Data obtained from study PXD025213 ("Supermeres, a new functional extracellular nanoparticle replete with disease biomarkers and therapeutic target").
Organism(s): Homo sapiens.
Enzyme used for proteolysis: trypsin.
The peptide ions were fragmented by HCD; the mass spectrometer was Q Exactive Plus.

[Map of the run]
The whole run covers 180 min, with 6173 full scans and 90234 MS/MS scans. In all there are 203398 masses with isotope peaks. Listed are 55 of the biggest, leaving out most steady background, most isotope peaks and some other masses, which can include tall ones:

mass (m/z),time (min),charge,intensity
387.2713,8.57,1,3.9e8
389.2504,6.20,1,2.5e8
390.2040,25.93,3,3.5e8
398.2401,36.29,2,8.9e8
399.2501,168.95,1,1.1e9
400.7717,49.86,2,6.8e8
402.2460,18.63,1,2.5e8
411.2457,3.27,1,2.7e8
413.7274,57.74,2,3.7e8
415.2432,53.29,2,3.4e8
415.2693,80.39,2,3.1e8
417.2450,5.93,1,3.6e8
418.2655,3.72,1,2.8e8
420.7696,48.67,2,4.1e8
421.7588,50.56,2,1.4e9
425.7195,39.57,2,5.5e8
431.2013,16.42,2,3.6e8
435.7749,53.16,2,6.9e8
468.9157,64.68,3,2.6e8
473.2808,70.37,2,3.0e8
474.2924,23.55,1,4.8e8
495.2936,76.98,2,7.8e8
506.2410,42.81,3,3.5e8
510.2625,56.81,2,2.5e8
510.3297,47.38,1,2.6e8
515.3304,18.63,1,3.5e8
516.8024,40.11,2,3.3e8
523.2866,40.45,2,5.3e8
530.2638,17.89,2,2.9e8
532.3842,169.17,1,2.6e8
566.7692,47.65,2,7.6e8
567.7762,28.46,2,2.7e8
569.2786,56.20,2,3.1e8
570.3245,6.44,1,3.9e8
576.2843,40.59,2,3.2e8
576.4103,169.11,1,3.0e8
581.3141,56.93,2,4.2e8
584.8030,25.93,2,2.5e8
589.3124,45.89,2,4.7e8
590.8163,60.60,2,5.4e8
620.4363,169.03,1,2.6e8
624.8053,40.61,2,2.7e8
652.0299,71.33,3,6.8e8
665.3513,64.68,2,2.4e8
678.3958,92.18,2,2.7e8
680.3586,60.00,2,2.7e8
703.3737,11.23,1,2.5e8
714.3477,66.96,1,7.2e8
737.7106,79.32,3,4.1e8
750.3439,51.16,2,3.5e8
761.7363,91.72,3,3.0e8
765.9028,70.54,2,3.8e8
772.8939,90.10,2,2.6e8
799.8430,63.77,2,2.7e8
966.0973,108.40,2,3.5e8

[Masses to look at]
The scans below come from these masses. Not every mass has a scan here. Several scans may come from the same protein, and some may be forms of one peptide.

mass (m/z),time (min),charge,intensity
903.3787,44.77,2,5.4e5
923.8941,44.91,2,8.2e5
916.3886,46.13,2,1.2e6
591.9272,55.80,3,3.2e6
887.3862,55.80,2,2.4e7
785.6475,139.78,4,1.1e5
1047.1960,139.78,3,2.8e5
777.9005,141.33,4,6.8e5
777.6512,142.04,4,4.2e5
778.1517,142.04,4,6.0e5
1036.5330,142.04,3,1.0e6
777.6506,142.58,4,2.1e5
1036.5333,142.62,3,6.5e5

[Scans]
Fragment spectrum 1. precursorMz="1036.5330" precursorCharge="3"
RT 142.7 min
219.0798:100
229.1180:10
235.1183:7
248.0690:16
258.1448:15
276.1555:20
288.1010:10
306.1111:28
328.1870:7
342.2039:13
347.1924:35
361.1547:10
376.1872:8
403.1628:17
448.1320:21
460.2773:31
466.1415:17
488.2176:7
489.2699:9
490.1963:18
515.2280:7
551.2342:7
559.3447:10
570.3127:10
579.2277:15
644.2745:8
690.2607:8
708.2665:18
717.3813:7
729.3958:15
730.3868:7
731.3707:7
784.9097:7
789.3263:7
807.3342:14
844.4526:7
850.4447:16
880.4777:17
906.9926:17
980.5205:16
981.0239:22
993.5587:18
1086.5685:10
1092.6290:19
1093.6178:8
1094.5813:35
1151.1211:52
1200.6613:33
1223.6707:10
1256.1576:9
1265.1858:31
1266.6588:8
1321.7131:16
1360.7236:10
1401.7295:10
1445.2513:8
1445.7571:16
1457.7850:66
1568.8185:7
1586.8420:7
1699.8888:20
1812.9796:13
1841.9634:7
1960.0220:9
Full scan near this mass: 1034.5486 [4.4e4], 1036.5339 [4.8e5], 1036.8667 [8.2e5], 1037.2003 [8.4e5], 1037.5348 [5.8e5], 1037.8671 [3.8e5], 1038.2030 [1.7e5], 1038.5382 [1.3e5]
Best hit: M(+15.99)ASC(+57.02)LEVLDLFLNQPHMVLSSFVLAEK
Confidence: near certain
From: Fatty acid synthase (FASN, P49327)
Fragment assignments: y2 (276.1555) | y3 (347.1924) | y4 (460.2773) | y5 (559.3447) | y8 (880.4777) | y9 (993.5587) | y10 (1092.6290) | y11 (1223.6707) | y12 (1360.7236) | y13 (1457.7850) | y13++ (729.3958) | y15 (1699.8888) | y15++ (850.4447) | y16 (1812.9796) | y16++ (906.9926) | y17 (1960.0220) | y17++ (980.5205) | y19++ (1094.5813) | y20++ (1151.1211) | y21++ (1200.6613) | y22++ (1265.1858) | y23++ (1321.7131) | y24++ (1401.7295) | y25++ (1445.2513) | b2 (219.0798) | b3 (306.1111) | b4 (466.1415) | b5 (579.2277) | b6 (708.2665) | b7 (807.3342) | y2-H2O (258.1448) | y14-NH3 (1568.8185) | y14-NH3++ (784.9097) | y22-H2O++ (1256.1576) | b3-H2O (288.1010) | b4-H2O (448.1320) | b5-CH4SO (515.2280) | b6-CH4SO (644.2745) | b6-H2O (690.2607) | b7-H2O (789.3263) | a5 (551.2342) | internal-EV (229.1180) | internal-PH (235.1183) | internal-SC(+57.02) (248.0690) | internal-VLD (328.1870) | internal-LEV (342.2039) | internal-SC(+57.02)L (361.1547) | internal-DLF (376.1872) | internal-C(+57.02)LE (403.1628) | internal-LDLF (489.2699) | internal-SC(+57.02)LE (490.1963) | y17++ M+1 (981.0239) | y25++ M+1 (1445.7571)

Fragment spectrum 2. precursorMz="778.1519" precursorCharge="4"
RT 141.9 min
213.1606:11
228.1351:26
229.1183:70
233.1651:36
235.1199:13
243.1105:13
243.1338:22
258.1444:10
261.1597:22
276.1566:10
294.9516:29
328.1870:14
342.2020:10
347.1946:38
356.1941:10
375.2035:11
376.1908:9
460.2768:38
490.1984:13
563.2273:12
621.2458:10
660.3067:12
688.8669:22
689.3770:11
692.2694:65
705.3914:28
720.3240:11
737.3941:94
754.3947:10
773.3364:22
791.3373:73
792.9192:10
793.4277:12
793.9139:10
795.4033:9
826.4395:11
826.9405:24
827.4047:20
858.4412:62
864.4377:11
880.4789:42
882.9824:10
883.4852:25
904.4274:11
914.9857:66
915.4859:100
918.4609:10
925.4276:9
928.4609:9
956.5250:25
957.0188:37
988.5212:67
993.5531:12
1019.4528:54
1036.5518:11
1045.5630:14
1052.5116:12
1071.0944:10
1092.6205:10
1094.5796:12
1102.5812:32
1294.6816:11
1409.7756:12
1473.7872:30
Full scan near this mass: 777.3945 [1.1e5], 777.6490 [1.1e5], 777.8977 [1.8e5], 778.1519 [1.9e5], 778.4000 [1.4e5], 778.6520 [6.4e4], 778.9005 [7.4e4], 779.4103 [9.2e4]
Best hit: MASC(+57.02)LEVLDLFLNQPHM(+15.99)VLSSFVLAEK selected as M+2
Confidence: near certain
From: Fatty acid synthase (FASN, P49327)
Fragment assignments: y2 (276.1566) | y3 (347.1946) | y4 (460.2768) | y8 (880.4789) | y9 (993.5531) | y10 (1092.6205) | y12++ (688.8669) | y13 (1473.7872) | y13++ (737.3941) | y15++ (858.4412) | y16++ (914.9857) | y17++ (988.5212) | y19++ (1102.5812) | b5 (563.2273) | b6 (692.2694) | b7 (791.3373) | b8 (904.4274) | b9 (1019.4528) | y2-H2O (258.1444) | y6-NH3 (689.3770) | y13-CH4SO (1409.7756) | y13-CH4SO++ (705.3914) | y14-NH3++ (792.9192) | y15-CH4SO++ (826.4395) | y16-CH4SO++ (882.9824) | y17-CH4SO++ (956.5250) | y18-NH3++ (1036.5518) | b7-H2O (773.3364) | internal-VL (213.1606) | internal-LN (228.1351) | internal-EV (229.1183) | internal-LF-CO (233.1651) | internal-PH (235.1199) | internal-NQ (243.1105) | internal-LE (243.1338) | internal-LF (261.1597) | internal-VLD (328.1870) | internal-LEV (342.2020) | internal-LNQ (356.1941) | internal-FLN (375.2035) | internal-SC(+57.02)LE (490.1984) | y14-NH3++ M+1 (793.4277) | y15-CH4SO++ M+1 (826.9405) | y16-CH4SO++ M+1 (883.4852) | y16++ M+1 (915.4859) | y17-CH4SO++ M+1 (957.0188)

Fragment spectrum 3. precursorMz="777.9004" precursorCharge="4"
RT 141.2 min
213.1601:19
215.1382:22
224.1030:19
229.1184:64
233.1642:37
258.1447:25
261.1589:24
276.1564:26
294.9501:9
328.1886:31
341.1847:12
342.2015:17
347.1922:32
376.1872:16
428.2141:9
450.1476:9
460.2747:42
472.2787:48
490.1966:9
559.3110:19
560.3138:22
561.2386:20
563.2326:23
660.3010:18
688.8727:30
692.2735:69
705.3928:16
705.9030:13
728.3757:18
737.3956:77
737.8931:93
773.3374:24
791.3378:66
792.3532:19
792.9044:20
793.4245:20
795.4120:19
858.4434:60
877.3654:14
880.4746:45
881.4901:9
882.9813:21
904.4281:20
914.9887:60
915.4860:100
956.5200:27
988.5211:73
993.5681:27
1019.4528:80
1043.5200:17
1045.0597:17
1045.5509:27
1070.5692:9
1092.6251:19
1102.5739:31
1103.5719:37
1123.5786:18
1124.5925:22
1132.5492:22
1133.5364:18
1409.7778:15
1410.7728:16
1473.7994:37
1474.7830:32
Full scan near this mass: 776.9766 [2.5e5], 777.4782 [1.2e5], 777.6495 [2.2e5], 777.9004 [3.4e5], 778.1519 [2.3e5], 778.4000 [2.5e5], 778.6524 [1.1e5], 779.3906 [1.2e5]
Best hit: MASC(+57.02)LEVLDLFLNQPHM(+15.99)VLSSFVLAEK selected as M+1
Confidence: near certain
From: Fatty acid synthase (FASN, P49327)
Fragment assignments: y2 (276.1564) | y3 (347.1922) | y4 (460.2747) | y8 (880.4746) | y9 (993.5681) | y10 (1092.6251) | y12++ (688.8727) | y13 (1473.7994) | y13++ (737.3956) | y15++ (858.4434) | y16++ (914.9887) | y17++ (988.5211) | y18++ (1045.0597) | y19++ (1102.5739) | b4 (450.1476) | b5 (563.2326) | b6 (692.2735) | b7 (791.3378) | b8 (904.4281) | b9 (1019.4528) | b10 (1132.5492) | y2-H2O (258.1447) | y13-CH4SO (1409.7778) | y13-CH4SO++ (705.3928) | y13-H2O++ (728.3757) | y14-NH3++ (792.9044) | y16-CH4SO++ (882.9813) | y17-CH4SO++ (956.5200) | y19-CH4SO++ (1070.5692) | b7-H2O (773.3374) | internal-VL (213.1601) | internal-EV (229.1184) | internal-LF-CO (233.1642) | internal-LF (261.1589) | internal-VLD (328.1886) | internal-LEV (342.2015) | internal-DLF (376.1872) | internal-SC(+57.02)LE (490.1966) | y13++ M+1 (737.8931) | y16++ M+1 (915.4860) | y13-CH4SO M+1 (1410.7728)

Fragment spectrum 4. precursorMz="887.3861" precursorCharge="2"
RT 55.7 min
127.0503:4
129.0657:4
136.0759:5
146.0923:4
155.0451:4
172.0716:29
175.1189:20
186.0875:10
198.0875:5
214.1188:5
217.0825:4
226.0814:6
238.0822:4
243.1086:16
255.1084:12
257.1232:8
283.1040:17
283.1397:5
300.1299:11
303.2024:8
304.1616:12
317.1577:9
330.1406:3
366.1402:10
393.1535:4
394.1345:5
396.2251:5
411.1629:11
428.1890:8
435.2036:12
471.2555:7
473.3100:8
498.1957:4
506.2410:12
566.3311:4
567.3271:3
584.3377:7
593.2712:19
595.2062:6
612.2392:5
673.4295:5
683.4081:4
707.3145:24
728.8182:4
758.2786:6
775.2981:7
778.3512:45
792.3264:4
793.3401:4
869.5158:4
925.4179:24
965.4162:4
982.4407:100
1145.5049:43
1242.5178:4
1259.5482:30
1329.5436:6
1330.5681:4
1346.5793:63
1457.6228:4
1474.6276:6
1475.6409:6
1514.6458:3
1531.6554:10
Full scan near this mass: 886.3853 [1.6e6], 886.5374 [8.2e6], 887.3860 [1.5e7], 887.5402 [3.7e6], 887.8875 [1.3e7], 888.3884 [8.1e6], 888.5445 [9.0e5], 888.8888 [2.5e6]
Best hit: GNAGQSNYGFANSAMER
Confidence: near certain
From: Fatty acid synthase (FASN, P49327)
Fragment assignments: y1 (175.1189) | y2 (304.1616) | y3 (435.2036) | y4 (506.2410) | y5 (593.2712) | y6 (707.3145) | y7 (778.3512) | y8 (925.4179) | y9 (982.4407) | y10 (1145.5049) | y11 (1259.5482) | y12 (1346.5793) | y13 (1474.6276) | y14 (1531.6554) | b2 (172.0716) | b3 (243.1086) | b4 (300.1299) | b5 (428.1890) | b8 (792.3264) | y9-NH3 (965.4162) | y11-NH3 (1242.5178) | y12-NH3 (1329.5436) | y13-NH3 (1457.6228) | y13-H2O++ (728.8182) | y14-NH3 (1514.6458) | y15-NH3++ (793.3401) | b2-NH3 (155.0451) | b3-NH3 (226.0814) | b4-NH3 (283.1040) | b5-NH3 (411.1629) | b6-NH3 (498.1957) | b7-NH3 (612.2392) | b8-NH3 (775.2981) | internal-AG (129.0657) | internal-NA (186.0875) | internal-AGQ (257.1232) | internal-QSN (330.1406) | Y immonium (136.0759) | y13 M+1 (1475.6409)

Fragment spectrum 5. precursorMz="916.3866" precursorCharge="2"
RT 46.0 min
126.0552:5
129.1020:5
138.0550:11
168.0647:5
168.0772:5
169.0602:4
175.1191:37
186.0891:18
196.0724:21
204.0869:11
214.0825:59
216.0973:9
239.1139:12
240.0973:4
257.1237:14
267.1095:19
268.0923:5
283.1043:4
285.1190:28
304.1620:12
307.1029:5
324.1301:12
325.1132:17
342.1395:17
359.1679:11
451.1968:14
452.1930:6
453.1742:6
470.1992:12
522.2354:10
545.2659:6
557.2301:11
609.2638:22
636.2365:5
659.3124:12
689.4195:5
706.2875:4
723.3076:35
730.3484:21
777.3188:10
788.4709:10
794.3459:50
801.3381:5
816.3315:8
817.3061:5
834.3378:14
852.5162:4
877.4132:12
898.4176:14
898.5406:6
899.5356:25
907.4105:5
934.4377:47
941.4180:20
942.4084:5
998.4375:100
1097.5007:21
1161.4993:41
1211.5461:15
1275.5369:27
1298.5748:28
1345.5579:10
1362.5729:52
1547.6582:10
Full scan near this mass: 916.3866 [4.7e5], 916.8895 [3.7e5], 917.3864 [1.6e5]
Best hit: unknown

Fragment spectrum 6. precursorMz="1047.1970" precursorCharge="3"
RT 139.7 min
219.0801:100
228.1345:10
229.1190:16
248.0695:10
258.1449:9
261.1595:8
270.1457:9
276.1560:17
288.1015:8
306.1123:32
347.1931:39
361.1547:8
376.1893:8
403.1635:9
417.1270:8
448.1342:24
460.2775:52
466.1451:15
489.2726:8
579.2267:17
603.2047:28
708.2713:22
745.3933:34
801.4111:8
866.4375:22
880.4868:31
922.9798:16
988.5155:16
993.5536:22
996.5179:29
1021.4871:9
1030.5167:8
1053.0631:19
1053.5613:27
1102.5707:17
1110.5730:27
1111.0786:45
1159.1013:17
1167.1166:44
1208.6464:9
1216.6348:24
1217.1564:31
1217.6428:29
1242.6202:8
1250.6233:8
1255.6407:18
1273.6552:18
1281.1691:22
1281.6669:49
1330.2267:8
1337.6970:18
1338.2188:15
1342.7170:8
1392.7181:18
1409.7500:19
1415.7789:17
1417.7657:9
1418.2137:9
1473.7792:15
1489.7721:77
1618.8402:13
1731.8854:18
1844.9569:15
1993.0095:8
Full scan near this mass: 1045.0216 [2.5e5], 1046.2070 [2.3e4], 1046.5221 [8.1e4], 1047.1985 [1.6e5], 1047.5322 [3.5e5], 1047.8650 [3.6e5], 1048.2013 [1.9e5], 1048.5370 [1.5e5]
Relative to scan 1, the neutral mass is about 31.99 Da heavier. Shared peaks include scan 1's b4, b5, b6, y2, y3, y4, y8 and y9. Shifted by that mass, divided by the ion's charge: that scan's y12 to 1392.7181, y13 to 1489.7721, y13++ to 745.3933, y15 to 1731.8854, y15++ to 866.4375.
Best hit: M(+15.99)ASC(+57.02)LEVLDLFLNQPHM(+31.99)VLSSFVLAEK
Confidence: very likely
From: Fatty acid synthase (FASN, P49327)
Fragment assignments: y2 (276.1560) | y3 (347.1931) | y4 (460.2775) | y8 (880.4868) | y9 (993.5536) | y12 (1392.7181) | y13 (1489.7721) | y13++ (745.3933) | y15 (1731.8854) | y15++ (866.4375) | y16 (1844.9569) | y16++ (922.9798) | y17++ (996.5179) | y18++ (1053.0631) | y19++ (1110.5730) | y20++ (1167.1166) | y22++ (1281.1691) | b2 (219.0801) | b3 (306.1123) | b4 (466.1451) | b5 (579.2267) | b6 (708.2713) | y2-H2O (258.1449) | b3-H2O (288.1015) | b4-H2O (448.1342) | internal-LN (228.1345) | internal-EV (229.1190) | internal-SC(+57.02) (248.0695) | internal-LF (261.1595) | internal-SC(+57.02)L (361.1547) | internal-DLF (376.1893) | internal-C(+57.02)LE (403.1635) | internal-LDLF (489.2726) | y18++ M+1 (1053.5613) | y19++ M+1 (1111.0786) | y22++ M+1 (1281.6669)

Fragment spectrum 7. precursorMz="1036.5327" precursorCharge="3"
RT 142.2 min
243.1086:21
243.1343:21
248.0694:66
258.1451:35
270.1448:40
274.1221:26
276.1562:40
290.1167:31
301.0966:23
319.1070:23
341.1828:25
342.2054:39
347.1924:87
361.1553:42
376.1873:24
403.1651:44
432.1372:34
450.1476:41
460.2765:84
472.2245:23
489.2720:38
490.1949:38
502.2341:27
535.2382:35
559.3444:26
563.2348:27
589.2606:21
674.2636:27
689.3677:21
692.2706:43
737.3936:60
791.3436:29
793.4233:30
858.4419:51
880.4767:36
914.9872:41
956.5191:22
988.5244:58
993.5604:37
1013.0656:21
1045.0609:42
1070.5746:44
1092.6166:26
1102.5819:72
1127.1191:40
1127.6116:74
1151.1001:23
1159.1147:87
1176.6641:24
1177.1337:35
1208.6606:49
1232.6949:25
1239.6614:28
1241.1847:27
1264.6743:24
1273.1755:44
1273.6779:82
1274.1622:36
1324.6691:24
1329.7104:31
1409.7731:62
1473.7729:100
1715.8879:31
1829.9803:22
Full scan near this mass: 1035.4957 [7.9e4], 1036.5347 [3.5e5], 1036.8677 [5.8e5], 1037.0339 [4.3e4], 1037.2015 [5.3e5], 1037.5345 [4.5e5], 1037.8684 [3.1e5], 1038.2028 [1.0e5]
Same precursor as scan 1. A modification may sit on another residue here, which would move the fragments between the two sites. Recurring here: that scan's y2, y3, y4, y5, y8, y9 and y10.
Best hit: MASC(+57.02)LEVLDLFLNQPHM(+15.99)VLSSFVLAEK
Confidence: near certain
From: Fatty acid synthase (FASN, P49327)
Fragment assignments: y2 (276.1562) | y3 (347.1924) | y4 (460.2765) | y5 (559.3444) | y8 (880.4767) | y9 (993.5604) | y10 (1092.6166) | y11 (1239.6614) | y13 (1473.7729) | y13++ (737.3936) | y15 (1715.8879) | y15++ (858.4419) | y16++ (914.9872) | y17++ (988.5244) | y18++ (1045.0609) | y19++ (1102.5819) | y20++ (1159.1147) | y21++ (1208.6606) | y22++ (1273.1755) | y23++ (1329.7104) | b3 (290.1167) | b4 (450.1476) | b5 (563.2348) | b6 (692.2706) | b7 (791.3436) | b23++ (1324.6691) | y2-H2O (258.1451) | y13-CH4SO (1409.7731) | y17-CH4SO++ (956.5191) | y18-CH4SO++ (1013.0656) | y19-CH4SO++ (1070.5746) | y20-CH4SO++ (1127.1191) | y22-NH3++ (1264.6743) | b4-H2O (432.1372) | b6-H2O (674.2636) | a5 (535.2382) | internal-NQ (243.1086) | internal-LE (243.1343) | internal-SC(+57.02) (248.0694) | internal-C(+57.02)L (274.1221) | internal-ASC(+57.02)-H2O (301.0966) | internal-ASC(+57.02) (319.1070) | internal-SC(+57.02)L (361.1553) | internal-DLF (376.1873) | internal-C(+57.02)LE (403.1651) | internal-LDLF (489.2720) | internal-SC(+57.02)LE (490.1949) | internal-C(+57.02)LEV (502.2341) | y20-CH4SO++ M+1 (1127.6116) | y22++ M+1 (1273.6779)

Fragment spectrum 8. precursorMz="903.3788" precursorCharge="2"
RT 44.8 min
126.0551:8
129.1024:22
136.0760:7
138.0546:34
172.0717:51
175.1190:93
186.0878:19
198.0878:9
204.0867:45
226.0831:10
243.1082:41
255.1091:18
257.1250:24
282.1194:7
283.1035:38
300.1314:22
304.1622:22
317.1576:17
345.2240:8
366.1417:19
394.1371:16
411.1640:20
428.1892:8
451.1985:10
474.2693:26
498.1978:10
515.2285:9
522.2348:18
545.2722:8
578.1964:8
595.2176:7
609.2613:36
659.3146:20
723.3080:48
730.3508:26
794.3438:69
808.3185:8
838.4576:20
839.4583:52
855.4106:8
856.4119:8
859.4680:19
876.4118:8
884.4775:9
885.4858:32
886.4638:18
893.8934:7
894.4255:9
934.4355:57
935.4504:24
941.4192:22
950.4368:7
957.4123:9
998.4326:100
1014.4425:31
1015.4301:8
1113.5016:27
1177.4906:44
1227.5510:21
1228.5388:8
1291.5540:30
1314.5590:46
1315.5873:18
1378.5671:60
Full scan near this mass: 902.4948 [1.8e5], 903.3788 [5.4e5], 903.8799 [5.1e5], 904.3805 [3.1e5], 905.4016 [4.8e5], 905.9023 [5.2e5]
Relative to scan 4, the neutral mass is about 31.99 Da heavier. Recurring here: scan 4's b2, b3, b4, b5, y1 and y2. Moved by the same mass: scan 4's y8 to 957.4123, y9 to 1014.4425, y10 to 1177.4906, y11 to 1291.5540, y12 to 1378.5671.
Best hit: GNAGQSNYGFANSAM(+31.99)ER
Confidence: likely
From: Fatty acid synthase (FASN, P49327), if the peptide is right
Fragment assignments: y1 (175.1190) | y2 (304.1622) | y8 (957.4123) | y9 (1014.4425) | y10 (1177.4906) | y11 (1291.5540) | y12 (1378.5671) | b2 (172.0717) | b3 (243.1082) | b4 (300.1314) | b5 (428.1892) | b6 (515.2285) | b3-NH3 (226.0831) | b4-H2O (282.1194) | b4-NH3 (283.1035) | b5-NH3 (411.1640) | b6-NH3 (498.1978) | internal-AGQ (257.1250) | Y immonium (136.0760)

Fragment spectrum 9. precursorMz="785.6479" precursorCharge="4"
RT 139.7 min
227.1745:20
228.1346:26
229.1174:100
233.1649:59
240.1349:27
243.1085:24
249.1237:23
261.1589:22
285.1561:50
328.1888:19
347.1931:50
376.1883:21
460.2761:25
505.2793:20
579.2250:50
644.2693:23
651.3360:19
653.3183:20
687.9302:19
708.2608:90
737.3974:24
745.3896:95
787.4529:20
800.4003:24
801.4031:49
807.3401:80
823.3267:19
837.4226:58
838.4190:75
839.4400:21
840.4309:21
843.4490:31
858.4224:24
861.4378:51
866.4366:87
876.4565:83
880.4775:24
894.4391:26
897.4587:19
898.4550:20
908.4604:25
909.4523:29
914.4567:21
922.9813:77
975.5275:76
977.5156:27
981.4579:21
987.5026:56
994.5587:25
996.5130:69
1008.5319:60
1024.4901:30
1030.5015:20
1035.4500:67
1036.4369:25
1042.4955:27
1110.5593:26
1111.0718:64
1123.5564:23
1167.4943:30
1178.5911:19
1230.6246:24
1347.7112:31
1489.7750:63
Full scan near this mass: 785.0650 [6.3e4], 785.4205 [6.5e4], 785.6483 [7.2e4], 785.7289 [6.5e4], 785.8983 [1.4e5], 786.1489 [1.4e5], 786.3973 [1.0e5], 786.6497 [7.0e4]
Best hit: M(+15.99)ASC(+57.02)LEVLDLFLNQPHM(+31.99)VLSSFVLAEK
Confidence: toss-up
From: Fatty acid synthase (FASN, P49327), if the peptide is right
Fragment assignments: y3 (347.1931) | y4 (460.2761) | y8 (880.4775) | y13 (1489.7750) | y13++ (745.3896) | y15++ (866.4366) | y16++ (922.9813) | y17++ (996.5130) | y19++ (1110.5593) | b5 (579.2250) | b6 (708.2608) | b7 (807.3401) | b9 (1035.4500) | y14-H2O++ (800.4003) | y16-NH3++ (914.4567) | y17-H2O++ (987.5026) | b6-CH4SO (644.2693) | internal-VLD (328.1888) | internal-DLF (376.1883)

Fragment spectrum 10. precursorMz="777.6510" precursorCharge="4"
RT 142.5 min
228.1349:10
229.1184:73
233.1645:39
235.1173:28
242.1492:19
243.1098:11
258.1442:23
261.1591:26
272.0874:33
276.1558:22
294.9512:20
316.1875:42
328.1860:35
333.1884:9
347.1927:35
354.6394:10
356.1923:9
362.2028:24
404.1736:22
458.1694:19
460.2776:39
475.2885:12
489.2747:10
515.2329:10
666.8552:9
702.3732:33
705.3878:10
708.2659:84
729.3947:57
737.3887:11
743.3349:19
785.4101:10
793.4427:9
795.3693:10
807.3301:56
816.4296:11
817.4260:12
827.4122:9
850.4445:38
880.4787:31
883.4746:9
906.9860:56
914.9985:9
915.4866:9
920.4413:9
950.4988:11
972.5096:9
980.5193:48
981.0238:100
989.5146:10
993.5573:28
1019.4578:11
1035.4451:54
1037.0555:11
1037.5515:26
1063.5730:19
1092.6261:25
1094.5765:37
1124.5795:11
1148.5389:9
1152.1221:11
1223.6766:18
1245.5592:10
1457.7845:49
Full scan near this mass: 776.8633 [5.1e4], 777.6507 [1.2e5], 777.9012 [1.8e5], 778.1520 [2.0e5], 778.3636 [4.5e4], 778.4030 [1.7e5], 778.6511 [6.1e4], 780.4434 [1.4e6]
Same neutral mass as scan 7, at another charge and at about the same time. A modification may sit on another residue here, which would move the fragments between the two sites. The peaks in common include that scan's y2, y3, y4, y8, y9 and y10.
Best hit: M(+15.99)ASC(+57.02)LEVLDLFLNQPHMVLSSFVLAEK
Confidence: near certain
From: Fatty acid synthase (FASN, P49327)
Fragment assignments: y2 (276.1558) | y3 (347.1927) | y4 (460.2776) | y7 (793.4427) | y8 (880.4787) | y9 (993.5573) | y10 (1092.6261) | y11 (1223.6766) | y13 (1457.7845) | y13++ (729.3947) | y15++ (850.4445) | y16++ (906.9860) | y17++ (980.5193) | y18++ (1037.0555) | y19++ (1094.5765) | b6 (708.2659) | b7 (807.3301) | b9 (1035.4451) | b10 (1148.5389) | y2-H2O (258.1442) | b7-CH4SO (743.3349) | internal-LN (228.1349) | internal-EV (229.1184) | internal-LF-CO (233.1645) | internal-PH (235.1173) | internal-NQ (243.1098) | internal-LF (261.1591) | internal-VLD (328.1860) | internal-LNQ (356.1923) | y17++ M+1 (981.0238) | y18++ M+1 (1037.5515)

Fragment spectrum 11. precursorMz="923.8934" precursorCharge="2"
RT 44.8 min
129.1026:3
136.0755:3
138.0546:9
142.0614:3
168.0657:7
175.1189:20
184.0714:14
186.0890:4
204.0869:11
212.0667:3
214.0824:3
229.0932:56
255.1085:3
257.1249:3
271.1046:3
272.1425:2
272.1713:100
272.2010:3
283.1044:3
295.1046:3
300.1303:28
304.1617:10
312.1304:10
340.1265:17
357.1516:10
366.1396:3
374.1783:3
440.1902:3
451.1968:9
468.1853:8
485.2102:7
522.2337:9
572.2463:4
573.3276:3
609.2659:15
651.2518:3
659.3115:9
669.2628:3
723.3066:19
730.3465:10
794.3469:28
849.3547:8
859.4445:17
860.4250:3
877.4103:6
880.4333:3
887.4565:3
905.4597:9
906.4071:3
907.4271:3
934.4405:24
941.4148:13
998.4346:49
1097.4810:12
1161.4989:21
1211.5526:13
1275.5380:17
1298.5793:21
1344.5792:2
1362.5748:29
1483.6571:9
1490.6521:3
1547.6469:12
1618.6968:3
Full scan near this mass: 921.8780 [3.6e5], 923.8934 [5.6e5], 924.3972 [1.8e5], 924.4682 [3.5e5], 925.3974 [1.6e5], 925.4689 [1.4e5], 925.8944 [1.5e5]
Against scan 4, this peptide measures about 73.01 Da heavier. Shared peaks include scan 4's y1 and y2. Moved by the same mass: that scan's y8 to 998.4346 (y9 here), y13 to 1547.6469 (y14 here).
Best hit: (+57.02)-GNAGQSNYGFANSAM(+15.99)ER
Confidence: toss-up
From: Fatty acid synthase (FASN, P49327), if the peptide is right
Fragment assignments: y1 (175.1189) | y2 (304.1617) | y3 (451.1968) | y4 (522.2337) | y5 (609.2659) | y6 (723.3066) | y7 (794.3469) | y8 (941.4148) | y9 (998.4346) | y10 (1161.4989) | y11 (1275.5380) | y12 (1362.5748) | y14 (1547.6469) | y15 (1618.6968) | b2 (229.0932) | b3 (300.1303) | b4 (357.1516) | b5 (485.2102) | b6 (572.2463) | b8 (849.3547) | y6-CH4SO (659.3115) | y7-CH4SO (730.3465) | y8-CH4SO (877.4103) | y9-CH4SO (934.4405) | y12-CH4SO (1298.5793) | y14-CH4SO (1483.6571) | b2-NH3 (212.0667) | b3-NH3 (283.1044) | b4-NH3 (340.1265) | b5-NH3 (468.1853) | b7-NH3 (669.2628) | internal-NA (186.0890) | internal-AGQ (257.1249) | Y immonium (136.0755)

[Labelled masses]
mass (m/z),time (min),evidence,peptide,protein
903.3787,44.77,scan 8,GNAGQSNYGFANSAM(+31.99)ER (uncertain),"FASN, if the peptide is right"
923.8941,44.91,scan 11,(+57.02)-GNAGQSNYGFANSAM(+15.99)ER (uncertain),"FASN, if the peptide is right"
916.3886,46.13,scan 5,no label,-
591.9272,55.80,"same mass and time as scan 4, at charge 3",GNAGQSNYGFANSAMER,FASN
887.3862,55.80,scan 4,GNAGQSNYGFANSAMER,FASN
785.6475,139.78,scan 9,M(+15.99)ASC(+57.02)LEVLDLFLNQPHM(+31.99)VLSSFVLAEK (only a guess),"FASN, if the peptide is right"
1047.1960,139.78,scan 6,M(+15.99)ASC(+57.02)LEVLDLFLNQPHM(+31.99)VLSSFVLAEK,FASN
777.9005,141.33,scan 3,MASC(+57.02)LEVLDLFLNQPHM(+15.99)VLSSFVLAEK selected as M+1,FASN
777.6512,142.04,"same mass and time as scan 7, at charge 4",MASC(+57.02)LEVLDLFLNQPHM(+15.99)VLSSFVLAEK,FASN
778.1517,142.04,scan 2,MASC(+57.02)LEVLDLFLNQPHM(+15.99)VLSSFVLAEK selected as M+2,FASN
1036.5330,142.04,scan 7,MASC(+57.02)LEVLDLFLNQPHM(+15.99)VLSSFVLAEK,FASN
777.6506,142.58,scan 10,M(+15.99)ASC(+57.02)LEVLDLFLNQPHMVLSSFVLAEK,FASN
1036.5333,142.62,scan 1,M(+15.99)ASC(+57.02)LEVLDLFLNQPHMVLSSFVLAEK,FASN

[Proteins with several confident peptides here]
- Scans 1, 2, 3, 4, 6, 7 and 10: 2 peptides of Fatty acid synthase (FASN, P49327). These scans cover residues 2027-2043 and 2088-2114 of its 2511 residues. Scans 8, 9 and 11 may belong here too.